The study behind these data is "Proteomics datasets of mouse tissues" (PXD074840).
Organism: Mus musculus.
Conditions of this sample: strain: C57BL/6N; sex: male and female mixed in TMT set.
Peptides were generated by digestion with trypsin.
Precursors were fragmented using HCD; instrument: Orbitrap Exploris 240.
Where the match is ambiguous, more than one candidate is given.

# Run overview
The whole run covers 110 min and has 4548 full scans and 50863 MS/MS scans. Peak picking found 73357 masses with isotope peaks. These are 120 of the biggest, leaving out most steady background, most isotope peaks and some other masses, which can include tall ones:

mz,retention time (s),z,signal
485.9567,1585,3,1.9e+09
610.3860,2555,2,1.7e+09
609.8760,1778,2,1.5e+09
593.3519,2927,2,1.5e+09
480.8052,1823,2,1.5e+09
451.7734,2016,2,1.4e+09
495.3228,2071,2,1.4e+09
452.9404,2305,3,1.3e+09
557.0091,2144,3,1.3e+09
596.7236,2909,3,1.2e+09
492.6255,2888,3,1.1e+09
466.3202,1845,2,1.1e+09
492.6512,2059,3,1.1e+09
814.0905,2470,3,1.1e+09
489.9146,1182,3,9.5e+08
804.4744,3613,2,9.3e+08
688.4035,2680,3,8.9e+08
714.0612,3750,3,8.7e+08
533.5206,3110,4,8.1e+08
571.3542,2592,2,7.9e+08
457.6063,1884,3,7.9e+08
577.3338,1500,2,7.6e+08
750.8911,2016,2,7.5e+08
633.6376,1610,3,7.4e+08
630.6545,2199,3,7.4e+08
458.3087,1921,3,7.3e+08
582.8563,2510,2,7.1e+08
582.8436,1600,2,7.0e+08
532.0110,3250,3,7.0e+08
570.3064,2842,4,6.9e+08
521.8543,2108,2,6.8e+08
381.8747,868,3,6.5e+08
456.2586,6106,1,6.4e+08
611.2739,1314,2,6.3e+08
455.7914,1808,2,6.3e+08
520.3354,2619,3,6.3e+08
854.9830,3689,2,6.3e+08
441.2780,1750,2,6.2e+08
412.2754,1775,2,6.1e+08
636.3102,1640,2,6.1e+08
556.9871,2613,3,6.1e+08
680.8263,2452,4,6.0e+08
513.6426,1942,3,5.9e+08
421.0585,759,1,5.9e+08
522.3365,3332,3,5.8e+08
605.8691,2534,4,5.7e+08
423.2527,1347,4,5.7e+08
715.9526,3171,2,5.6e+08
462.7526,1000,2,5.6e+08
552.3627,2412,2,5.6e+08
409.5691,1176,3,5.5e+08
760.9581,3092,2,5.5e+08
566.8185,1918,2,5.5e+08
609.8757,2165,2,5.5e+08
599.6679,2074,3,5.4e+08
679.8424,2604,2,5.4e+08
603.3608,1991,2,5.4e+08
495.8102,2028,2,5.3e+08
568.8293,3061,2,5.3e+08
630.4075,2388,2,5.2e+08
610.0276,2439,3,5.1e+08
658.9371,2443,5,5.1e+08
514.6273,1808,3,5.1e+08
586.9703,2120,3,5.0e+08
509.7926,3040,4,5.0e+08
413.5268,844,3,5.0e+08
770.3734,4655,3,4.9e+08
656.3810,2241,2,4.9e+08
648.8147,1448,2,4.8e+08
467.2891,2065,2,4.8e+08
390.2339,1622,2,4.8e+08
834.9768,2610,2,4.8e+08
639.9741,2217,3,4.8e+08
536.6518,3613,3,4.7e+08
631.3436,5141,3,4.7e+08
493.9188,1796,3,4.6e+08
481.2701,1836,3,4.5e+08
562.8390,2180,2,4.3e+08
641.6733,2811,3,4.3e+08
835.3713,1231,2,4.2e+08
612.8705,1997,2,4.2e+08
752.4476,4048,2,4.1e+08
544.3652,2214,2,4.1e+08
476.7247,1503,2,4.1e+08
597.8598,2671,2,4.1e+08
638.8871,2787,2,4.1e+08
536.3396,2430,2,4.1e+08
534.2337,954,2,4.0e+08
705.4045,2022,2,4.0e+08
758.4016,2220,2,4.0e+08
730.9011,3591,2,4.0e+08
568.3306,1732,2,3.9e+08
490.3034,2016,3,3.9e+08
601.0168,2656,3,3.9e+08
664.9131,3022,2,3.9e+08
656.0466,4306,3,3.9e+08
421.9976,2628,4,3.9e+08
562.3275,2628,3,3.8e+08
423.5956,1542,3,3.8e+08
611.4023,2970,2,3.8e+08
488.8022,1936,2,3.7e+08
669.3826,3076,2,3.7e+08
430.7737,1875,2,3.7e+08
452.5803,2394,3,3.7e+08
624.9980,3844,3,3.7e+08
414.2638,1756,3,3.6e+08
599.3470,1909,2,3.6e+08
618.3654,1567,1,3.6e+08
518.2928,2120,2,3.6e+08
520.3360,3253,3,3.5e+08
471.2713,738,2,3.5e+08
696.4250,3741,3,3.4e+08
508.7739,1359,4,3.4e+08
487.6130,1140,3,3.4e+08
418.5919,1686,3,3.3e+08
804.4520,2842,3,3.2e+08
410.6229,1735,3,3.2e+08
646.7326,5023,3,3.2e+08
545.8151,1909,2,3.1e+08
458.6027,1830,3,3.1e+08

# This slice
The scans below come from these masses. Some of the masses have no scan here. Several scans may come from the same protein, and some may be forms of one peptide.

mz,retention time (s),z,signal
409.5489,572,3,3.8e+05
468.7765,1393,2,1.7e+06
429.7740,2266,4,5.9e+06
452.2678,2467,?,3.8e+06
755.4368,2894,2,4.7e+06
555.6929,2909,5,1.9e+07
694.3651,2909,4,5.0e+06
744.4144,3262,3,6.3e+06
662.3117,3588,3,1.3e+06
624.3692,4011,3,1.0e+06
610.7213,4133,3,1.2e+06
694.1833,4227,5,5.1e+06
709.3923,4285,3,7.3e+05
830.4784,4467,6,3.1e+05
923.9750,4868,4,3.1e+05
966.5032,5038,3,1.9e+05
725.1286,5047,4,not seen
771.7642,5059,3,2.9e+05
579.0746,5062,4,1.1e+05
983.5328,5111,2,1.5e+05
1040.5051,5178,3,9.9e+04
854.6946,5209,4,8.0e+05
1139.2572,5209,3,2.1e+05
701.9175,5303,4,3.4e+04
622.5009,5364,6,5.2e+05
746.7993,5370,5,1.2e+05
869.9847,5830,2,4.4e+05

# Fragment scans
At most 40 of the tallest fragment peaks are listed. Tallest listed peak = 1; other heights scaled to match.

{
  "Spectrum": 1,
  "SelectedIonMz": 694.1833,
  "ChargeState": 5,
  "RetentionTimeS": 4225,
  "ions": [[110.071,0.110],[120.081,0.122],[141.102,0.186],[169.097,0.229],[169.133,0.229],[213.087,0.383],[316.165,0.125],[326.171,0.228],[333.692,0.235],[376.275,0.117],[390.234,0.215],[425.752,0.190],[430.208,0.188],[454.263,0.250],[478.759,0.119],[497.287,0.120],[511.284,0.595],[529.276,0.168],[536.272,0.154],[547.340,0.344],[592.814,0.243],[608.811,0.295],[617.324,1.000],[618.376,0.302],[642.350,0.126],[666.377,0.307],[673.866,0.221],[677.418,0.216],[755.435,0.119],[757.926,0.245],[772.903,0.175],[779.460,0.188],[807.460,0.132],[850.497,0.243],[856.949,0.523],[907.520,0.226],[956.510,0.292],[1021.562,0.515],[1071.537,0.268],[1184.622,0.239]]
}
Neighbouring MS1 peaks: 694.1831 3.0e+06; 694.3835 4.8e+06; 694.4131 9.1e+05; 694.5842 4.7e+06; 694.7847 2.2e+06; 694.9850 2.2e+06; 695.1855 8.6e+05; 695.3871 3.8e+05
Fragment assignments: no ion series assigned
Best hit: not identified

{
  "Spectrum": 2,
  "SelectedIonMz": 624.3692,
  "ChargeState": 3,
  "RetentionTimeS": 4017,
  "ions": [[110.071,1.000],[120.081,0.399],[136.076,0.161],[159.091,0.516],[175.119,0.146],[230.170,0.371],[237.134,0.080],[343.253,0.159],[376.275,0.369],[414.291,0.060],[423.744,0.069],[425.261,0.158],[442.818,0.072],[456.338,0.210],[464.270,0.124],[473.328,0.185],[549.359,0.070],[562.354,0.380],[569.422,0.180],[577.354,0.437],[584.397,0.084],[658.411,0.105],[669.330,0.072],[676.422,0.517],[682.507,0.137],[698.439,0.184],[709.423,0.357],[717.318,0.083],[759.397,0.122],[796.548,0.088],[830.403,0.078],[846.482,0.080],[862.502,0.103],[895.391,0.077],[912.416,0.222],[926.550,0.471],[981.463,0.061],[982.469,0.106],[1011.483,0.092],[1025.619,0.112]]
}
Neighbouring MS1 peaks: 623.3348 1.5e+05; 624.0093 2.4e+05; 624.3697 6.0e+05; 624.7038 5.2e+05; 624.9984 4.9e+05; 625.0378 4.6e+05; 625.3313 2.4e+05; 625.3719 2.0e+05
Fragment assignments:
- 376.28: y1
- 562.35: y2
- 709.42: y3
- 846.48: y4
- 423.74: y4++
- 343.25: b1
- 456.34: b2
- 584.40: b3
- 698.44: b4
- 926.55: b6
- 1025.62: b7
- 237.13: int. VH
- 110.07: Imm-H
- 120.08: Imm-F
- 159.09: Imm-W
- 230.17: intact tag
Best hit: [TMT6plex]-IIQNLDVHFWK[TMT6plex]
Posterior probability: 99%
Not ruled out: n/a
From: Hormone-sensitive lipase (Lipe, P54310)

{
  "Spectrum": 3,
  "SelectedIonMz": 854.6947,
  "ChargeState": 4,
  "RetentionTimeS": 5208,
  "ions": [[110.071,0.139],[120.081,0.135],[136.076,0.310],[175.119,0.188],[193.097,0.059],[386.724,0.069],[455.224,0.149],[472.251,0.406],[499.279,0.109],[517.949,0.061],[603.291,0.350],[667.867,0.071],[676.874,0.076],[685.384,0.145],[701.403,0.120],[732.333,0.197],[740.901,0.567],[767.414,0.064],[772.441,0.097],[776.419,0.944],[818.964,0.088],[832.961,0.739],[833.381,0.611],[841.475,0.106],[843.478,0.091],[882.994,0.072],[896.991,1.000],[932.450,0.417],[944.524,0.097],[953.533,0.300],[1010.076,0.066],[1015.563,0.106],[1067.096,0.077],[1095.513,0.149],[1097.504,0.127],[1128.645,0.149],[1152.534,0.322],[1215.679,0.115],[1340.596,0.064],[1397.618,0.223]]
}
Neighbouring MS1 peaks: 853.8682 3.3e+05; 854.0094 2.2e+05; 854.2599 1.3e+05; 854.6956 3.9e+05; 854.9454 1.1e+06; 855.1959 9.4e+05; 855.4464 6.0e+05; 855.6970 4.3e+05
Fragment assignments:
- 175.12: y1
- 472.25: y4
- 603.29: y5
- 732.33: y6
- 833.38: y7
- 932.45: y8
- 1095.51: y9
- 1152.53: y10
- 1340.60: y12
- 1397.62: y13
- 701.40: b5
- 772.44: b6
- 843.48: b7
- 944.52: b8
- 1015.56: b9
- 1128.65: b10
- 1215.68: b11
- 676.87: b12++
- 740.90: b13++
- 776.42: b14++
- 832.96: b15++
- 896.99: b16++
- 953.53: b17++
- 1010.08: b18++
- 1067.10: b20++
- 455.22: y4-NH3
- 667.87: b12-H2O++
- 767.41: b14-H2O++
- 110.07: Imm-H
- 136.08: Imm-Y
Best hit: [TMT6plex]-LAASEAATAISHQAIQILGGMGYVTEMPAER
Posterior probability: 99%
Not ruled out: n/a
From: Short-chain specific acyl-CoA dehydrogenase, mitochondrial (Acads, Q07417)

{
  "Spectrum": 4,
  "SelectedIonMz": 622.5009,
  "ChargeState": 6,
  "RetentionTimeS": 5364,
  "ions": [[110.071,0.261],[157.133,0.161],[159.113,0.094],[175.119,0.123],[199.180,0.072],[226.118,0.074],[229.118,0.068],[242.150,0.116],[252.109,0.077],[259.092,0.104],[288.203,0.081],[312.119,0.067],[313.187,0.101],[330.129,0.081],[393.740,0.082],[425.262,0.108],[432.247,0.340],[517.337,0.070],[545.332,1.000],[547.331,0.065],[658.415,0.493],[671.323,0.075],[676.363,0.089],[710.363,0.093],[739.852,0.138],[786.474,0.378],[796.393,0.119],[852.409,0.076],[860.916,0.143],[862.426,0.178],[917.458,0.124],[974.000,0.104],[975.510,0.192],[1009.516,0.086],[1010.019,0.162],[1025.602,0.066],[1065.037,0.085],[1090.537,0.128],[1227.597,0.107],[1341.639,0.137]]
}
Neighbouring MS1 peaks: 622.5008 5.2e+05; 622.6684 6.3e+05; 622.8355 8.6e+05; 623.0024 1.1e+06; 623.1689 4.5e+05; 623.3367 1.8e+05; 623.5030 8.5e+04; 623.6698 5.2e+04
Fragment assignments:
- 175.12: y1
- 288.20: y2
- 425.26: y3
- 676.36: y5
- 862.43: y7
- 975.51: y8
- 1090.54: y9
- 1227.60: y10
- 1341.64: y11
- 671.32: y11++
- 739.85: y12++
- 796.39: y13++
- 860.92: y14++
- 917.46: y15++
- 974.00: y16++
- 1009.52: y17++
- 432.25: b2
- 545.33: b3
- 658.42: b4
- 786.47: b5
- 852.41: y14-NH3++
- 1065.04: y18-NH3++
- 1025.60: b8-H2O
- 517.34: a3
- 229.12: int. VE
- 242.15: int. IQ
- 252.11: int. HN
- 259.09: int. EE
- 312.12: int. EEA-H2O
- 313.19: int. AIQ
- 330.13: int. EEA
- 110.07: Imm-H
- 1010.02: y17++ isotope
Best hit: [TMT6plex]-MALIQLGSVEEAIQALIELHNHDLGENHHLR
Posterior probability: 99%
Not ruled out: n/a
From: Polypyrimidine tract-binding protein 3 (Ptbp3, Q8BHD7)

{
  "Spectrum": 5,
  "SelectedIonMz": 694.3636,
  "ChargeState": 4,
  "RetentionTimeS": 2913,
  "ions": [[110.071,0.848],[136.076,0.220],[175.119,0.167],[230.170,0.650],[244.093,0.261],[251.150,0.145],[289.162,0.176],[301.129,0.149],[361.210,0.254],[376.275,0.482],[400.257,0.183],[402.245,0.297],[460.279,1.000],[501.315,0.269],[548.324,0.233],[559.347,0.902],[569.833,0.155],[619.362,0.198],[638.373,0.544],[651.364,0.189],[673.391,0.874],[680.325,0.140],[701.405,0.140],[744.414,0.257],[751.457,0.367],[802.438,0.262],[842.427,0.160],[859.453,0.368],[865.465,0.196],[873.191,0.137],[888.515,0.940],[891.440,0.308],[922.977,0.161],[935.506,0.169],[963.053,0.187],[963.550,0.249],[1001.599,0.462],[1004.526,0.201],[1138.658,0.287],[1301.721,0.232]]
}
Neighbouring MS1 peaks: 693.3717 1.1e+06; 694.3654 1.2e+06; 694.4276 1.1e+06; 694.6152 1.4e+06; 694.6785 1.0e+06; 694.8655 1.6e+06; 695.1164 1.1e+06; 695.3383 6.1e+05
Fragment assignments:
- 175.12: y1
- 289.16: y3
- 402.25: y4
- 501.32: y5
- 638.37: y6
- 751.46: y7
- 888.52: y8
- 1001.60: y9
- 1138.66: y10
- 569.83: y10++
- 1301.72: y11
- 651.36: y11++
- 744.41: y13++
- 865.47: y16++
- 922.98: y17++
- 361.21: b1
- 460.28: b2
- 559.35: b3
- 673.39: b4
- 802.44: b5
- 859.45: b6
- 842.43: b6-NH3
- 244.09: int. NE
- 251.15: int. HI
- 301.13: int. YH
- 110.07: Imm-H
- 136.08: Imm-Y
- 230.17: intact tag
Best hit: [TMT6plex]-MVVNEGADGGQSVYHIHLHVLGGR
Posterior probability: 99%
Not ruled out: n/a
From: Adenosine 5'-monophosphoramidase HINT1 (Hint1, P70349)

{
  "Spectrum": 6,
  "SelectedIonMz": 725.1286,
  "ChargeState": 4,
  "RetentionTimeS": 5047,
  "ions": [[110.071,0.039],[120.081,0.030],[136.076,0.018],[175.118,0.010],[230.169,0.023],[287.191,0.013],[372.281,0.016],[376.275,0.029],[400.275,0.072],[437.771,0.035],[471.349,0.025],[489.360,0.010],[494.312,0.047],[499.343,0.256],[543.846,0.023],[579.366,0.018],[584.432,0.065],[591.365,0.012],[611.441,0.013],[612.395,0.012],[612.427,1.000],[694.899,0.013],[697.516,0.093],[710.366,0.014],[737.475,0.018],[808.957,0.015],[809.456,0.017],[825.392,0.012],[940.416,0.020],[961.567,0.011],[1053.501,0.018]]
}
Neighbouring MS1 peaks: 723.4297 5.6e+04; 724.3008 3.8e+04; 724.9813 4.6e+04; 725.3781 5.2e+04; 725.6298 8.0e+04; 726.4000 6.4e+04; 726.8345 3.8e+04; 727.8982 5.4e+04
Fragment assignments:
- 175.12: y1
- 710.37: y6
- 825.39: y7
- 940.42: y8
- 1053.50: y9
- 737.48: b5
- 437.77: b6++
- 494.31: b7++
- 543.85: b8++
- 579.37: b9++
- 694.90: b11++
- 808.96: b13++
- 110.07: Imm-H
- 120.08: Imm-F
- 230.17: intact tag
- 809.46: b13++ isotope
Best hit: [TMT6plex]-TLPPVHLVAC[Carbamidomethyl]ALDPMLDDSVMFAR
Posterior probability: 99%
Not ruled out: n/a
From: Hormone-sensitive lipase (Lipe, P54310)

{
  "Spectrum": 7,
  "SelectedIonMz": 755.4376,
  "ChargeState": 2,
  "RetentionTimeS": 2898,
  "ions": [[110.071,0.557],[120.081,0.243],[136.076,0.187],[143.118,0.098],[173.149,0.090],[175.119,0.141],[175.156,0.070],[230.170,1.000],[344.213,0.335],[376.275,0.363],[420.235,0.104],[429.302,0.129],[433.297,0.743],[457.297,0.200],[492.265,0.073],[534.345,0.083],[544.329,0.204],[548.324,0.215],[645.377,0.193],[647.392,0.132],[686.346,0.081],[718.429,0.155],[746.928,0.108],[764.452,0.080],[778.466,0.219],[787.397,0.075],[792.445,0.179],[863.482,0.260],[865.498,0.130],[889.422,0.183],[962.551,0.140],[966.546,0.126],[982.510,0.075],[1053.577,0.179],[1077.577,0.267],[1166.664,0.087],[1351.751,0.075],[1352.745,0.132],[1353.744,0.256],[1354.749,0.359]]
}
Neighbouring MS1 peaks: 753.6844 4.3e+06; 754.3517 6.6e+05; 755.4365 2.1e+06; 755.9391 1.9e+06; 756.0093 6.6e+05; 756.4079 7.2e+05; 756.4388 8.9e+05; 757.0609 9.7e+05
Fragment assignments:
- 376.28: y1
- 433.30: y2
- 548.32: y3
- 647.39: y4
- 718.43: y5
- 865.50: y6
- 966.55: y7
- 1053.58: y8
- 1166.66: y9
- 344.21: b1
- 457.30: b2
- 544.33: b3
- 645.38: b4
- 792.45: b5
- 863.48: b6
- 962.55: b7
- 1077.58: b8
- 429.30: a2
- 764.45: a5
- 746.93: parent-NH3++
- 120.08: Imm-F
- 230.17: intact tag
Best hit: [TMT6plex]-NLSTFAVDGK[TMT6plex]
Posterior probability: 99%
Not ruled out: n/a
From: Glutamine amidotransferase-like class 1 domain-containing protein 3, mitochondrial (Gatd3, Q9D172)

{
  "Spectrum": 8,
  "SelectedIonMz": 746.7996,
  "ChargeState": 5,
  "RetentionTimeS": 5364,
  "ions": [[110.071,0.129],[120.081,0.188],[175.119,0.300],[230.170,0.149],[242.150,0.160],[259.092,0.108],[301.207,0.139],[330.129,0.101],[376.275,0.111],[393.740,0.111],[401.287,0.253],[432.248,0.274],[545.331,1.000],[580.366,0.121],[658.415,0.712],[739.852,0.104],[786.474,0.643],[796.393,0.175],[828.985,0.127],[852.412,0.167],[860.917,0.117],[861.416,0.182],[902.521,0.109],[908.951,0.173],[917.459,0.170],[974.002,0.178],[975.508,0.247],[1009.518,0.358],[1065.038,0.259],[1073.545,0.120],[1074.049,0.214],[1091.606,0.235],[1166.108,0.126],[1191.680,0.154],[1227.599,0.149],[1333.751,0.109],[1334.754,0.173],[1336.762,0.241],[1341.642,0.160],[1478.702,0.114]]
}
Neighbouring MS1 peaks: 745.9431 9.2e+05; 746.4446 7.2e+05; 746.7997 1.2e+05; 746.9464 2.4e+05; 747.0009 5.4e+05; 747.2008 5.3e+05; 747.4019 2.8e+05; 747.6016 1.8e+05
Same neutral mass as scan 4, in a different charge state and at about the same time. The peaks in common include scan 4's y10, y11, y12++, y13++, y14++, y15++, y16++ and y17++.
Fragment assignments:
- 175.12: y1
- 975.51: y8
- 1227.60: y10
- 1341.64: y11
- 1478.70: y12
- 739.85: y12++
- 796.39: y13++
- 860.92: y14++
- 917.46: y15++
- 974.00: y16++
- 1009.52: y17++
- 1073.55: y18++
- 432.25: b2
- 545.33: b3
- 658.42: b4
- 786.47: b5
- 908.95: y15-NH3++
- 1065.04: y18-NH3++
- 242.15: int. IQ
- 259.09: int. EE
- 330.13: int. EEA
- 110.07: Imm-H
- 230.17: intact tag
- 861.42: y14++ isotope
- 1074.05: y18++ isotope
Best hit: [TMT6plex]-MALIQLGSVEEAIQALIELHNHDLGENHHLR
Posterior probability: 98%
Not ruled out: n/a
From: Polypyrimidine tract-binding protein 3 (Ptbp3, Q8BHD7)

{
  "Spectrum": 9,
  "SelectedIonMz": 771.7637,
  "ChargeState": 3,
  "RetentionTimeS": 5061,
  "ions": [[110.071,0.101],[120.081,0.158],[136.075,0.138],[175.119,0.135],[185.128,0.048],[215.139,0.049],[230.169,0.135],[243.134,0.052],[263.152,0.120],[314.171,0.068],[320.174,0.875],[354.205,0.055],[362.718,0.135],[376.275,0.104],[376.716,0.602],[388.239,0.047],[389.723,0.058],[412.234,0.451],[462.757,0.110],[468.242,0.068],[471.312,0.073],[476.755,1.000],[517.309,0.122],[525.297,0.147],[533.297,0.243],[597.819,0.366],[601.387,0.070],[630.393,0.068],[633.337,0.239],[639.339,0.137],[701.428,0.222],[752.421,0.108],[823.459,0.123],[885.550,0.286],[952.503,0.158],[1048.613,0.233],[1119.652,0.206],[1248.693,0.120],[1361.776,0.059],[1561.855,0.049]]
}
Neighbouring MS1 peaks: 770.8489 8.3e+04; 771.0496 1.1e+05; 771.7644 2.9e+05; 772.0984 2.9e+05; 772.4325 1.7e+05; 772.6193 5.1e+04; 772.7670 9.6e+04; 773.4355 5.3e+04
Fragment assignments:
- 175.12: y1
- 517.31: y4
- 630.39: y5
- 701.43: y6
- 885.55: y8
- 1048.61: y9
- 1119.65: y10
- 1248.69: y11
- 1361.78: y12
- 1561.86: y14
- 388.24: b2
- 525.30: b3
- 263.15: b3++
- 639.34: b4
- 320.17: b4++
- 752.42: b5
- 376.72: b5++
- 823.46: b6
- 412.23: b6++
- 952.50: b7
- 476.76: b7++
- 533.30: b8++
- 597.82: b9++
- 633.34: b10++
- 468.24: b7-NH3++
- 185.13: int. LA
- 215.14: int. LT
- 243.13: int. EL
- 314.17: int. LAE
- 110.07: Imm-H
- 136.08: Imm-Y
- 230.17: intact tag
Best hit: [TMT6plex]-ASHNLAELEAYLAALTQLR
Posterior probability: 99%
Not ruled out: n/a
From: Hormone-sensitive lipase (Lipe, P54310)

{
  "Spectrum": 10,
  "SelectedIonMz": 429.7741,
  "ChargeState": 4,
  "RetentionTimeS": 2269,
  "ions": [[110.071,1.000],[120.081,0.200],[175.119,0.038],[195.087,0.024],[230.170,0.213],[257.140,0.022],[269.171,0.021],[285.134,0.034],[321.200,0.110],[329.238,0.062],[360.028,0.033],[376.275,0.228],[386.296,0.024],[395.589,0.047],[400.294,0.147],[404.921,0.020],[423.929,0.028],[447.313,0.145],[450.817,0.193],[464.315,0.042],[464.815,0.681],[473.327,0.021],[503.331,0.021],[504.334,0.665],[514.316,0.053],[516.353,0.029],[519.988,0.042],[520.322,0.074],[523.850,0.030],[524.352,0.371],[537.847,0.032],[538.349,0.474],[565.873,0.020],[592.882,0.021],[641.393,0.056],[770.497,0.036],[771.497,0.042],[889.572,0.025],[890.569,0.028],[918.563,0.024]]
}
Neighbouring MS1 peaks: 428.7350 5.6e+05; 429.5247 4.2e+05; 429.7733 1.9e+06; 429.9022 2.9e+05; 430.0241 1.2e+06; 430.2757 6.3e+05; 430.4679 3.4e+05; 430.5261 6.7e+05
Fragment assignments:
- 376.28: y1
- 447.31: y2
- 504.33: y3
- 641.39: y4
- 321.20: y4++
- 329.24: b1
- 400.29: b3++
- 464.82: b4++
- 538.35: b5++
- 404.92: b6+++
- 423.93: b7+++
- 195.09: int. HG
- 257.14: int. FH-CO
- 285.13: int. FH
- 110.07: Imm-H
- 120.08: Imm-F
- 230.17: intact tag
Best hit: [TMT6plex]-VLK[TMT6plex]EFHGAK[TMT6plex]
Posterior probability: 99%
Not ruled out: n/a
From: Glutamine amidotransferase-like class 1 domain-containing protein 3, mitochondrial (Gatd3, Q9D172)

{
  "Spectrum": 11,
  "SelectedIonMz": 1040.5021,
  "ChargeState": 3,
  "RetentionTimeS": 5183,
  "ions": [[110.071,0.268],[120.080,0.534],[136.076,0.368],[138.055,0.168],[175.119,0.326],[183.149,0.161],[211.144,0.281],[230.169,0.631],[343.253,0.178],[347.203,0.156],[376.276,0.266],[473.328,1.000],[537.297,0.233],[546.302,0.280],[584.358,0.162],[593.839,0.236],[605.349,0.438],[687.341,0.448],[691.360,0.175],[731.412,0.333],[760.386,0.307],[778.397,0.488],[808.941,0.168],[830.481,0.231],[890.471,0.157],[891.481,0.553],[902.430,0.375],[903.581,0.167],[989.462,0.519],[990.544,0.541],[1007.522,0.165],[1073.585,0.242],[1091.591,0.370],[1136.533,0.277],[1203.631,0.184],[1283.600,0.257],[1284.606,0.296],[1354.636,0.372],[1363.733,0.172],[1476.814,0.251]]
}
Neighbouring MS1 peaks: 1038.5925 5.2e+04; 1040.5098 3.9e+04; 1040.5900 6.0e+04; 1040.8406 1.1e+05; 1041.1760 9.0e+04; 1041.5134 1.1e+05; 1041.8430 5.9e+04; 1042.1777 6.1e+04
Fragment assignments:
- 175.12: y1
- 347.20: y3
- 687.34: y7
- 902.43: y9
- 989.46: y10
- 1136.53: y11
- 1283.60: y12
- 1354.64: y13
- 691.36: b4
- 778.40: b5
- 891.48: b6
- 990.54: b7
- 1091.59: b8
- 760.39: b5-H2O
- 1073.59: b8-H2O
- 120.08: Imm-F
- 230.17: intact tag
- 1284.61: y12 isotope
Best hit: [TMT6plex]-TMTQSLVTLAEDN[Deamidated]MAFFSSQGPGETAR
Posterior probability: 55%
Not ruled out: [TMT6plex]-TMTQSLVTLAEDNMAFFSSQGPGETAR as its M+1 isotope, probability 35%
A deamidated peptide is hard to tell from a heavier isotope of the unmodified one.
From: Hormone-sensitive lipase (Lipe, P54310)

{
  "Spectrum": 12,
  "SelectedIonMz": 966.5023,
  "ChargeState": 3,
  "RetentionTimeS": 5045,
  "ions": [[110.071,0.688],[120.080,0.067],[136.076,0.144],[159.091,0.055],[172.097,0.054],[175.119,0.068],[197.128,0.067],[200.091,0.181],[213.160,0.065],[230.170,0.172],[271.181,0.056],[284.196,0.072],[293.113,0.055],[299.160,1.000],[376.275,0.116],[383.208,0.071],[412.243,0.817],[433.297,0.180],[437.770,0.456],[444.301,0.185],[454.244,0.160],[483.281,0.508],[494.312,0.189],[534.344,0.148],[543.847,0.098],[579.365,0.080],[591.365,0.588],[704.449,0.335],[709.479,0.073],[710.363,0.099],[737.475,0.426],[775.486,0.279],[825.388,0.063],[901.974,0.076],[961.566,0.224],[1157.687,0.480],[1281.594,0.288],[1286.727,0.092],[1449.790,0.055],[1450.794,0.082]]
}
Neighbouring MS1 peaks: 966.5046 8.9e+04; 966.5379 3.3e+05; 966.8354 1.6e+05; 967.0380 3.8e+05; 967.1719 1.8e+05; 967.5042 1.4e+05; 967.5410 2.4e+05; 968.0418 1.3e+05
The same neutral mass as scan 6, at another charge and at about the same time. Recurring here: scan 6's b5, b6++, b7++, b8++, b9++, y1, y6 and y7.
Fragment assignments:
- 175.12: y1
- 710.36: y6
- 825.39: y7
- 1281.59: y11
- 444.30: b2
- 737.48: b5
- 437.77: b6++
- 494.31: b7++
- 543.85: b8++
- 579.37: b9++
- 709.48: a5
- 284.20: int. LVA
- 110.07: Imm-H
- 120.08: Imm-F
- 230.17: intact tag
Best hit: [TMT6plex]-TLPPVHLVAC[Carbamidomethyl]ALDPMLDDSVMFAR
Posterior probability: 90%
Not ruled out: n/a
From: Hormone-sensitive lipase (Lipe, P54310)

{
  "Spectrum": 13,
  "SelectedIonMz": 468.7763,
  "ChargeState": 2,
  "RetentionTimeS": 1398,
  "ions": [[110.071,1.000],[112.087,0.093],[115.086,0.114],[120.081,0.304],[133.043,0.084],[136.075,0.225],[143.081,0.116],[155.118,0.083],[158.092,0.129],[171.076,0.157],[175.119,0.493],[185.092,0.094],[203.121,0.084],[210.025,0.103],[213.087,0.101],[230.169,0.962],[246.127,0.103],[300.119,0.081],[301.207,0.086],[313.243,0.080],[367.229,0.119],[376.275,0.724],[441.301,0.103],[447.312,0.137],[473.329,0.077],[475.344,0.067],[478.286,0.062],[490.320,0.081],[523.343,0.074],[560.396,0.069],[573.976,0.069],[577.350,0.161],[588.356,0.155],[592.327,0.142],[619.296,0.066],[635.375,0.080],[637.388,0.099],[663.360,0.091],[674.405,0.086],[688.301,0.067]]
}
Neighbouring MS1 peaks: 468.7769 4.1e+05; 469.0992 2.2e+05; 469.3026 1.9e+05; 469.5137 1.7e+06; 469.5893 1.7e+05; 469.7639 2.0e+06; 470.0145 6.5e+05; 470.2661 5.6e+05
Fragment assignments:
- 175.12: y1
- 301.21: b1
- 663.36: b5
- 158.09: y1-NH3
- 635.38: a5
- 112.09: Imm-R-NH3
- 136.08: Imm-Y
- 230.17: intact tag
Best hit: [TMT6plex]-AAAYGVR
Posterior probability: 90%
Not ruled out: n/a
From: Hormone-sensitive lipase (Lipe, P54310)

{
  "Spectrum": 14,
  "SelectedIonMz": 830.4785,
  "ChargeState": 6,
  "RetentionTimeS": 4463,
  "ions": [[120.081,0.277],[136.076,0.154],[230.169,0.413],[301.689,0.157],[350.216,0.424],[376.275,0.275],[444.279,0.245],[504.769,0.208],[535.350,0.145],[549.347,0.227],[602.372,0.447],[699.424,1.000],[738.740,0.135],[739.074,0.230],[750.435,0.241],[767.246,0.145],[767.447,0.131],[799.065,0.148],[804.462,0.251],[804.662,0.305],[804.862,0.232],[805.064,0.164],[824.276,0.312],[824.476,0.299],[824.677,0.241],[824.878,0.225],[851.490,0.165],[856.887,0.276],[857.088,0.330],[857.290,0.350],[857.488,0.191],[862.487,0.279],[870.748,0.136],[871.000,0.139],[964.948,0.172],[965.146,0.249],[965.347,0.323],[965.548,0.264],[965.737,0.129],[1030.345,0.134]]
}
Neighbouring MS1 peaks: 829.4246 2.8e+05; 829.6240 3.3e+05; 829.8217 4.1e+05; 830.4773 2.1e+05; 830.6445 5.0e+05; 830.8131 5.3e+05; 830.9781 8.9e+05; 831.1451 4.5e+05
Fragment assignments: no ion series assigned
Best hit: none found

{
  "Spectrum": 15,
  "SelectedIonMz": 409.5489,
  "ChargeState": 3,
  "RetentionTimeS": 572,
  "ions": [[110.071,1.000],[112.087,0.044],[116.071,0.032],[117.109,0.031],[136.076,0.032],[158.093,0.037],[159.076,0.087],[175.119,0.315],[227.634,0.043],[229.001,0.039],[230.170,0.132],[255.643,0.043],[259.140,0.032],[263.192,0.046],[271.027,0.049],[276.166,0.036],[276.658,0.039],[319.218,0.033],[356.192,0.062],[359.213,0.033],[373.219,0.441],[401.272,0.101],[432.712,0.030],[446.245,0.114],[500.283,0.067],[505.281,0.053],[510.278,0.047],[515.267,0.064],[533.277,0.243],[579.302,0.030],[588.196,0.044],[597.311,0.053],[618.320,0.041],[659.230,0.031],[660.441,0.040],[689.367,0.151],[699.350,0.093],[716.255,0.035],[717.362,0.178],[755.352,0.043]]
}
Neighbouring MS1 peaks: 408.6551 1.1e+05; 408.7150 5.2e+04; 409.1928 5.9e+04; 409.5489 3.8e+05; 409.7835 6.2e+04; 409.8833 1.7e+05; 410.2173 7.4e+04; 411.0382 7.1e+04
Fragment assignments:
- 175.12: y1
- 276.17: y2
- 373.22: y3
- 510.28: y4
- 255.64: y4++
- 597.31: y5
- 359.21: b1
- 446.25: b2
- 533.28: b3
- 717.36: b5
- 158.09: y1-NH3
- 259.14: y2-NH3
- 356.19: y3-NH3
- 579.30: y5-H2O
- 515.27: b3-H2O
- 699.35: b5-H2O
- 505.28: a3
- 689.37: a5
- 110.07: Imm-H
- 112.09: Imm-R-NH3
- 230.17: intact tag
Best hit: [TMT6plex]-ESSPSHPTR
Posterior probability: 99%
Not ruled out: n/a
From: Translation initiation factor eIF2B subunit epsilon (Eif2b5, Q8CHW4)

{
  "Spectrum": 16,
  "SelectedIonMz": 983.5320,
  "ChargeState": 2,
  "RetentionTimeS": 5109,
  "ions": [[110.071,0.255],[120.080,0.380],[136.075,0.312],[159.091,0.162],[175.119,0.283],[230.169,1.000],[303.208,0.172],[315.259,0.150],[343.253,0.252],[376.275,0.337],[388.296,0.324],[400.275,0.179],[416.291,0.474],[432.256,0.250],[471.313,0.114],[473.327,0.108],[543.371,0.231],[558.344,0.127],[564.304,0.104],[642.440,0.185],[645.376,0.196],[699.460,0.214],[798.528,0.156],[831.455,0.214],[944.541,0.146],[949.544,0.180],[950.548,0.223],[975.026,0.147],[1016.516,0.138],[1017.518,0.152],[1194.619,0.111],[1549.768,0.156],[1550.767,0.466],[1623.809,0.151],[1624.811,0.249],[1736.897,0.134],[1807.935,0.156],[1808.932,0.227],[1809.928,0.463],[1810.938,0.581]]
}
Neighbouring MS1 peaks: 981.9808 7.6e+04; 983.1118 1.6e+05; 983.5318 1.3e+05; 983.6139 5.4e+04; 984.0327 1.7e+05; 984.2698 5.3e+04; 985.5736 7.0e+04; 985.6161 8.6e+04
Fragment assignments:
- 175.12: y1
- 432.26: y4
- 1623.81: y15
- 343.25: b1
- 400.28: b2
- 471.31: b3
- 558.34: b4
- 645.38: b5
- 831.46: b6
- 944.54: b7
- 1549.77: y14-NH3
- 315.26: a1
- 975.03: parent-NH3++
- 120.08: Imm-F
- 159.09: Imm-W
- 230.17: intact tag
- 1624.81: y15 isotope
Best hit: [TMT6plex]-LGASSWLNSFLELSGR
Posterior probability: 99%
Not ruled out: n/a
From: Hormone-sensitive lipase (Lipe, P54310)

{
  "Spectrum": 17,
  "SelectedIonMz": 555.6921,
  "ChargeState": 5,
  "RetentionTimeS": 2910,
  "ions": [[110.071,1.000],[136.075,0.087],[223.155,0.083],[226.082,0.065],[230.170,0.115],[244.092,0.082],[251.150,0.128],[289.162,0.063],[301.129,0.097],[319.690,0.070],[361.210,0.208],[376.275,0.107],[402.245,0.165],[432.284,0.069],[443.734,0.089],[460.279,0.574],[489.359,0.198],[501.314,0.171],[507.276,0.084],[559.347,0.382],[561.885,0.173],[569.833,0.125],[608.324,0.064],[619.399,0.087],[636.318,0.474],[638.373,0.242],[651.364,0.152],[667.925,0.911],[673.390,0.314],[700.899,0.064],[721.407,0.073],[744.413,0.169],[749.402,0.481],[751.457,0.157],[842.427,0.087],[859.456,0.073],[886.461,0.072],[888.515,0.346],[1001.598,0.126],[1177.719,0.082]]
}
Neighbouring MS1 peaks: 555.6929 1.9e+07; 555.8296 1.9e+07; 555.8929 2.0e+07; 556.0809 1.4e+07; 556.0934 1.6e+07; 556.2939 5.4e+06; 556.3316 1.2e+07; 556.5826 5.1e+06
The same neutral mass as scan 5, at another charge and at about the same time. Shared peaks include scan 5's y5, y6, y7, y8, y9, y10++, y11++ and y13++.
Fragment assignments:
- 289.16: y3
- 402.25: y4
- 501.31: y5
- 638.37: y6
- 319.69: y6++
- 751.46: y7
- 888.52: y8
- 1001.60: y9
- 569.83: y10++
- 651.36: y11++
- 700.90: y12++
- 744.41: y13++
- 361.21: b1
- 460.28: b2
- 559.35: b3
- 673.39: b4
- 859.46: b6
- 842.43: b6-NH3
- 432.28: a2
- 223.16: int. HI-CO
- 226.08: int. NE-H2O
- 244.09: int. NE
- 251.15: int. HI
- 301.13: int. YH
- 110.07: Imm-H
- 136.08: Imm-Y
- 230.17: intact tag
Best hit: [TMT6plex]-MVVNEGADGGQSVYHIHLHVLGGR
Posterior probability: 99%
Not ruled out: n/a
From: Adenosine 5'-monophosphoramidase HINT1 (Hint1, P70349)

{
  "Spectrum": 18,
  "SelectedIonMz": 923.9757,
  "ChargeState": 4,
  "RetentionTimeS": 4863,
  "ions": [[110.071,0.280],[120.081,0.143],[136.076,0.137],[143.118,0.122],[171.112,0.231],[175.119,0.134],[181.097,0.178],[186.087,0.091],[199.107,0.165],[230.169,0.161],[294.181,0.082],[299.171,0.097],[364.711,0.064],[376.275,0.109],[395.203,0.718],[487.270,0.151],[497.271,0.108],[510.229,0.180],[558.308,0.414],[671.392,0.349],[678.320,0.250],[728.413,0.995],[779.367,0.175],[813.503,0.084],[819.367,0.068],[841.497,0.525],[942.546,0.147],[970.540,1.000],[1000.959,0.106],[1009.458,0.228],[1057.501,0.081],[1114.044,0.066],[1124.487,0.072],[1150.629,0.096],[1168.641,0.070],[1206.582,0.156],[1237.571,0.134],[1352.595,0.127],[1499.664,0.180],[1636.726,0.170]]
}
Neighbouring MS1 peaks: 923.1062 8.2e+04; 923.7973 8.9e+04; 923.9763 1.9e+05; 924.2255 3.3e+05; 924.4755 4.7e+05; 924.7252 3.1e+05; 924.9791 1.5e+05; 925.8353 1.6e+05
Fragment assignments:
- 175.12: y1
- 395.20: y3
- 510.23: y4
- 678.32: y6
- 779.37: y7
- 1009.46: y9
- 1124.49: y10
- 1237.57: y11
- 1352.60: y12
- 1499.66: y13
- 1636.73: y14
- 1000.96: y18++
- 1057.50: y19++
- 1114.04: y20++
- 1206.58: y22++
- 487.27: b2
- 558.31: b3
- 671.39: b4
- 728.41: b5
- 841.50: b6
- 970.54: b7
- 1168.64: b9
- 1150.63: b9-H2O
- 813.50: a6
- 942.55: a7
- 143.12: int. LG-CO
- 171.11: int. LG
- 181.10: int. PT-H2O
- 186.09: int. GQ
- 199.11: int. PT
- 299.17: int. LGQ
- 497.27: int. PTLGQ
- 110.07: Imm-H
- 120.08: Imm-F
- 136.08: Imm-Y
- 230.17: intact tag
Best hit: [TMT6plex]-EQALGLEPTLGQLLGVAHHFDLDTETPAN[Deamidated]GYR
Posterior probability: 99%
Not ruled out: n/a
From: Hormone-sensitive lipase (Lipe, P54310)

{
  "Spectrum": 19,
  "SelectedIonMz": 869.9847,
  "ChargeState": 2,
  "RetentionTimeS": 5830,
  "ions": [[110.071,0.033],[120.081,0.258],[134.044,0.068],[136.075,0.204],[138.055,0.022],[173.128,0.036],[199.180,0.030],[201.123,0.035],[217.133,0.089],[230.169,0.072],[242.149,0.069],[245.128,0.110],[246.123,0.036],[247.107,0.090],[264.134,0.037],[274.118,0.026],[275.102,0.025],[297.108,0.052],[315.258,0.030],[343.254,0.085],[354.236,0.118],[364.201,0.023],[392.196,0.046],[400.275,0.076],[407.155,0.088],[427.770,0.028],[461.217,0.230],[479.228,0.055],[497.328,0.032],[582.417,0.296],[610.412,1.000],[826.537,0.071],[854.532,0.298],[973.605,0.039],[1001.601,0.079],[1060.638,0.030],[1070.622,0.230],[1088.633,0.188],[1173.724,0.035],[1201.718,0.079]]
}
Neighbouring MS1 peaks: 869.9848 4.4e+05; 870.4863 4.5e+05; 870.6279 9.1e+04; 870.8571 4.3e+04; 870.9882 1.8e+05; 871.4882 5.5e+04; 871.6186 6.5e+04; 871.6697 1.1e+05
Fragment assignments:
- 134.04: y1
- 297.11: y2
- 343.25: b1
- 400.28: b2
- 497.33: b3
- 610.41: b4
- 854.53: b6
- 1001.60: b7
- 1088.63: b8
- 1201.72: b9
- 407.16: y3-H2O
- 1070.62: b8-H2O
- 315.26: a1
- 582.42: a4
- 826.54: a6
- 973.61: a7
- 1060.64: a8
- 1173.72: a9
- 173.13: int. SL-CO
- 201.12: int. SL
- 217.13: int. PF-CO
- 242.15: int. LQ
- 245.13: int. PF
- 392.20: int. PFF
- 479.23: int. PFFS
- 120.08: Imm-F
- 136.08: Imm-Y
- 230.17: intact tag
Best hit: [TMT6plex]-LGPIPFFSLLQYD
Posterior probability: 99%
Not ruled out: n/a
From: Adenine phosphoribosyltransferase (Aprt, P08030)

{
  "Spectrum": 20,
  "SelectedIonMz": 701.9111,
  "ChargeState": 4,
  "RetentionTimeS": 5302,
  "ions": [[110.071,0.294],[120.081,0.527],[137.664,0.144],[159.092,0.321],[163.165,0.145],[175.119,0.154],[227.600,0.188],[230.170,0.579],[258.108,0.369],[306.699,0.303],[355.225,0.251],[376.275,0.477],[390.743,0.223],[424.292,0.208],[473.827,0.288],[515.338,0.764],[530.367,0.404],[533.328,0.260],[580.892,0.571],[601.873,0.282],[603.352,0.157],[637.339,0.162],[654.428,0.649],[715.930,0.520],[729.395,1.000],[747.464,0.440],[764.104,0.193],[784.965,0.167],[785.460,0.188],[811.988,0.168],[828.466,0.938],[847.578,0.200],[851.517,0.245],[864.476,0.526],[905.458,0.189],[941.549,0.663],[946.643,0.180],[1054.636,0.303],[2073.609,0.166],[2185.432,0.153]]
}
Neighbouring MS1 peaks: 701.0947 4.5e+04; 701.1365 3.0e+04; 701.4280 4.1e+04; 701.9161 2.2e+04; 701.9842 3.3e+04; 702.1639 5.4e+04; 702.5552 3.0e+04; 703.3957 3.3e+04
Fragment assignments:
- 376.28: y1
- 601.87: y8++
- 715.93: y10++
- 864.48: y12++
- 764.10: y18+++
- 515.34: b3
- 851.52: b7
- 110.07: Imm-H
- 120.08: Imm-F
- 230.17: intact tag
Best hit: [TMT6plex]-LTAPPAALLC[Carbamidomethyl]HLDEALRPLFK[TMT6plex]
Posterior probability: 90%
Not ruled out: n/a
From: Non-homologous end-joining factor 1 (Nhej1, Q3KNJ2)

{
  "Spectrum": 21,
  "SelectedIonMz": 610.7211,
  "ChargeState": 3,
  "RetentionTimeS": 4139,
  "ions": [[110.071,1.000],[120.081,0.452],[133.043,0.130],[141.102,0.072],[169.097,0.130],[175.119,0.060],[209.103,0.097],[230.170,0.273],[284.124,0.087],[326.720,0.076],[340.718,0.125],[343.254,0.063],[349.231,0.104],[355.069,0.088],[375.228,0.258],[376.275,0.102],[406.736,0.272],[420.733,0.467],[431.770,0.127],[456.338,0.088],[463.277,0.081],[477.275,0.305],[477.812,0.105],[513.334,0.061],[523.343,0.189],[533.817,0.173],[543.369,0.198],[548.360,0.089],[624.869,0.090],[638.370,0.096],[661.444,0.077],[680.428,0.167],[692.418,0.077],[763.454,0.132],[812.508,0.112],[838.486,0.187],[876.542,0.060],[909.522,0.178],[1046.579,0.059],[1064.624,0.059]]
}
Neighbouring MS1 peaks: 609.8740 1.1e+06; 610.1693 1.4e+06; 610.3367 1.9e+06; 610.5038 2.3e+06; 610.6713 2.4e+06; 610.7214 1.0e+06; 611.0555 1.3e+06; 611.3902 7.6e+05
Fragment assignments:
- 376.28: y1
- 548.36: y3
- 661.44: y4
- 477.81: y7++
- 692.42: b4
- 763.45: b5
- 876.54: b6
- 230.17: intact tag
Best hit: [TMT6plex]-YVISAIPPVLTAK[TMT6plex]
Posterior probability: 90%
Not ruled out: n/a
From: Amine oxidase [flavin-containing] A (Maoa, Q64133)

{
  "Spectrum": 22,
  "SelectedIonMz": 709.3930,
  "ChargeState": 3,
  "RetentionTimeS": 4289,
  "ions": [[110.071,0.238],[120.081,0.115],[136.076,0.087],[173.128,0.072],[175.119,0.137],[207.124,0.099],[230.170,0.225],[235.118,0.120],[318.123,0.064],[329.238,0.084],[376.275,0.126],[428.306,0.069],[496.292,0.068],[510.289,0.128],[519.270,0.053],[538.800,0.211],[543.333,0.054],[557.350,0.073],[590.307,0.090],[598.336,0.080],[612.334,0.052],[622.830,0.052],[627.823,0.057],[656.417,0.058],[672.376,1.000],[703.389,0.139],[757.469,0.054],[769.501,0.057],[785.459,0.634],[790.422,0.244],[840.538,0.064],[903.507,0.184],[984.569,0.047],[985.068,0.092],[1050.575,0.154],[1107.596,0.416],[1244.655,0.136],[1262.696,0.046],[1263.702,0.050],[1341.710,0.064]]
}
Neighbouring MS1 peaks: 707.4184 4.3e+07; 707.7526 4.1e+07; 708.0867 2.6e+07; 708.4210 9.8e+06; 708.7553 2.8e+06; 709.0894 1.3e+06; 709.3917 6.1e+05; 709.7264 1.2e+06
Fragment assignments:
- 175.12: y1
- 519.27: y4
- 590.31: y5
- 703.39: y6
- 790.42: y7
- 903.51: y8
- 1050.58: y9
- 1107.60: y10
- 1244.66: y11
- 622.83: y11++
- 1341.71: y12
- 329.24: b1
- 428.31: b2
- 557.35: b3
- 672.38: b4
- 785.46: b5
- 510.29: b7++
- 538.80: b8++
- 612.33: b9++
- 318.12: y2-NH3
- 757.47: a5
- 207.12: int. PH-CO
- 235.12: int. PH
- 110.07: Imm-H
- 120.08: Imm-F
- 230.17: intact tag
Best hit: [TMT6plex]-VVEDLPHGFLSLAALC[Carbamidomethyl]R
Posterior probability: 99%
Not ruled out: n/a
From: Hormone-sensitive lipase (Lipe, P54310)

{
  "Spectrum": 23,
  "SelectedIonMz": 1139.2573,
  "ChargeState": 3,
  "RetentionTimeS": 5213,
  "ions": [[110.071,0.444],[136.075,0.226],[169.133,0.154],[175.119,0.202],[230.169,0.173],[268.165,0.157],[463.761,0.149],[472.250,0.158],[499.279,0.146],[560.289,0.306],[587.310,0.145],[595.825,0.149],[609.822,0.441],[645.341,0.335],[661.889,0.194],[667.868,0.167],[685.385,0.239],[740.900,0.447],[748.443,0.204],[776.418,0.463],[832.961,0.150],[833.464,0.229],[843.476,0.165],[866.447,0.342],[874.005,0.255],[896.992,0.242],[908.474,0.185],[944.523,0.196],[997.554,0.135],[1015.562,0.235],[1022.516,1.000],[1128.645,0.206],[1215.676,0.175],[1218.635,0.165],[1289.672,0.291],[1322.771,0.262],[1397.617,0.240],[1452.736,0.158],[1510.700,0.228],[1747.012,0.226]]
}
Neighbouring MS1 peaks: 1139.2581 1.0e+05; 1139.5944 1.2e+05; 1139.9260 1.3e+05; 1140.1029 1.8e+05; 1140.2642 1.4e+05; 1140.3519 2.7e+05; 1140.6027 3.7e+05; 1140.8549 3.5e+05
Same neutral mass as scan 3, at another charge and at about the same time. The peaks in common include scan 3's b11, b13++, b14++, b15++, b16++, y1, y4 and y13.
Fragment assignments:
- 175.12: y1
- 472.25: y4
- 1397.62: y13
- 1510.70: y14
- 843.48: b7
- 944.52: b8
- 1015.56: b9
- 1128.65: b10
- 1215.68: b11
- 740.90: b13++
- 776.42: b14++
- 832.96: b15++
- 896.99: b16++
- 997.55: b9-H2O
- 667.87: b12-H2O++
- 110.07: Imm-H
- 136.08: Imm-Y
- 230.17: intact tag
- 833.46: b15++ isotope
Best hit: [TMT6plex]-LAASEAATAISHQAIQILGGMGYVTEMPAER
Posterior probability: 90%
Not ruled out: n/a
From: Short-chain specific acyl-CoA dehydrogenase, mitochondrial (Acads, Q07417)

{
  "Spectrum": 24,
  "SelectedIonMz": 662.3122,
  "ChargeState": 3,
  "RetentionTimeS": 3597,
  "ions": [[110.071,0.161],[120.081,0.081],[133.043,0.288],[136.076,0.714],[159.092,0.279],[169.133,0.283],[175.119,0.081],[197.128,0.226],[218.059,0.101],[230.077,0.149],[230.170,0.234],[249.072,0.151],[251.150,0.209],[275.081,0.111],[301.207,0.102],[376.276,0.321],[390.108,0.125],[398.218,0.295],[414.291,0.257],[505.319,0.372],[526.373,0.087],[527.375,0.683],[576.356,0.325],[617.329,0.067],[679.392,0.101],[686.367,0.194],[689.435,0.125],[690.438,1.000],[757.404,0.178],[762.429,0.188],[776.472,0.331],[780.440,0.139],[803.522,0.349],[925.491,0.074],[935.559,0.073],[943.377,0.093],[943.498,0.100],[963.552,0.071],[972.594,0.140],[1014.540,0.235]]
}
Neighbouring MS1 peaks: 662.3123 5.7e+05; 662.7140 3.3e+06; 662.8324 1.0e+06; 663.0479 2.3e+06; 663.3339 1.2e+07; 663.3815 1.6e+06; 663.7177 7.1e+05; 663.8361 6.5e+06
Fragment assignments:
- 175.12: y1
- 943.38: y7
- 686.37: b4
- 757.40: b5
- 120.08: Imm-F
- 133.04: Imm-C(cam)
- 159.09: Imm-W
- 230.17: intact tag
Best hit: [TMT6plex]-NINDAWVC[Carbamidomethyl]TNDMFR
Posterior probability: 90%
Not ruled out: n/a
From: Nuclear transport factor 2 (Nutf2, P61971)

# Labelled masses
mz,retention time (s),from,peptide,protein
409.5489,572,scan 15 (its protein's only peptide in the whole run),[TMT6plex]-ESSPSHPTR,Eif2b5 (rests on one peptide)
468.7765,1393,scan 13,[TMT6plex]-AAAYGVR,Lipe
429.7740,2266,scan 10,[TMT6plex]-VLK[TMT6plex]EFHGAK[TMT6plex],Gatd3
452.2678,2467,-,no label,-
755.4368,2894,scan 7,[TMT6plex]-NLSTFAVDGK[TMT6plex],Gatd3
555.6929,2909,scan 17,[TMT6plex]-MVVNEGADGGQSVYHIHLHVLGGR,Hint1
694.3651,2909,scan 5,[TMT6plex]-MVVNEGADGGQSVYHIHLHVLGGR,Hint1
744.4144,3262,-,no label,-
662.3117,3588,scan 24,[TMT6plex]-NINDAWVC[Carbamidomethyl]TNDMFR,Nutf2
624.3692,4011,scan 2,[TMT6plex]-IIQNLDVHFWK[TMT6plex],Lipe
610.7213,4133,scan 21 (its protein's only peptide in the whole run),[TMT6plex]-YVISAIPPVLTAK[TMT6plex],Maoa (rests on one peptide)
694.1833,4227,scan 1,no label,-
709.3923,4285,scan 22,[TMT6plex]-VVEDLPHGFLSLAALC[Carbamidomethyl]R,Lipe
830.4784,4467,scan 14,no label,-
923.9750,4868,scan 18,[TMT6plex]-EQALGLEPTLGQLLGVAHHFDLDTETPAN[Deamidated]GYR,Lipe
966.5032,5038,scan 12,[TMT6plex]-TLPPVHLVAC[Carbamidomethyl]ALDPMLDDSVMFAR,Lipe
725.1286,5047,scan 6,[TMT6plex]-TLPPVHLVAC[Carbamidomethyl]ALDPMLDDSVMFAR,Lipe
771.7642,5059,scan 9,[TMT6plex]-ASHNLAELEAYLAALTQLR,Lipe
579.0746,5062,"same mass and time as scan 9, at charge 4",[TMT6plex]-ASHNLAELEAYLAALTQLR,Lipe
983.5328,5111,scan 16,[TMT6plex]-LGASSWLNSFLELSGR,Lipe
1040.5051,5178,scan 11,[TMT6plex]-TMTQSLVTLAEDN[Deamidated]MAFFSSQGPGETAR (uncertain),Lipe
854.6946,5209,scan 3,[TMT6plex]-LAASEAATAISHQAIQILGGMGYVTEMPAER,Acads
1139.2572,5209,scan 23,[TMT6plex]-LAASEAATAISHQAIQILGGMGYVTEMPAER,Acads
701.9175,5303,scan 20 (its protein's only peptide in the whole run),[TMT6plex]-LTAPPAALLC[Carbamidomethyl]HLDEALRPLFK[TMT6plex],Nhej1 (rests on one peptide)
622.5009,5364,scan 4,[TMT6plex]-MALIQLGSVEEAIQALIELHNHDLGENHHLR,Ptbp3
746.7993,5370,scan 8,[TMT6plex]-MALIQLGSVEEAIQALIELHNHDLGENHHLR,Ptbp3
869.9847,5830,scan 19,[TMT6plex]-LGPIPFFSLLQYD,Aprt

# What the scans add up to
- Scans 2, 6, 9, 11, 12, 13, 16, 18 and 22: 8 peptides of Hormone-sensitive lipase (Lipe, P54310). These scans cover residues 5-31, 42-73, 104-122, 229-239, 436-442, 520-535, 682-705 and 718-734 of its 759 residues.
- Scans 7 and 10: 2 peptides of Glutamine amidotransferase-like class 1 domain-containing protein 3, mitochondrial (Gatd3, Q9D172). These scans cover residues 140-149 and 160-168 of its 266 residues.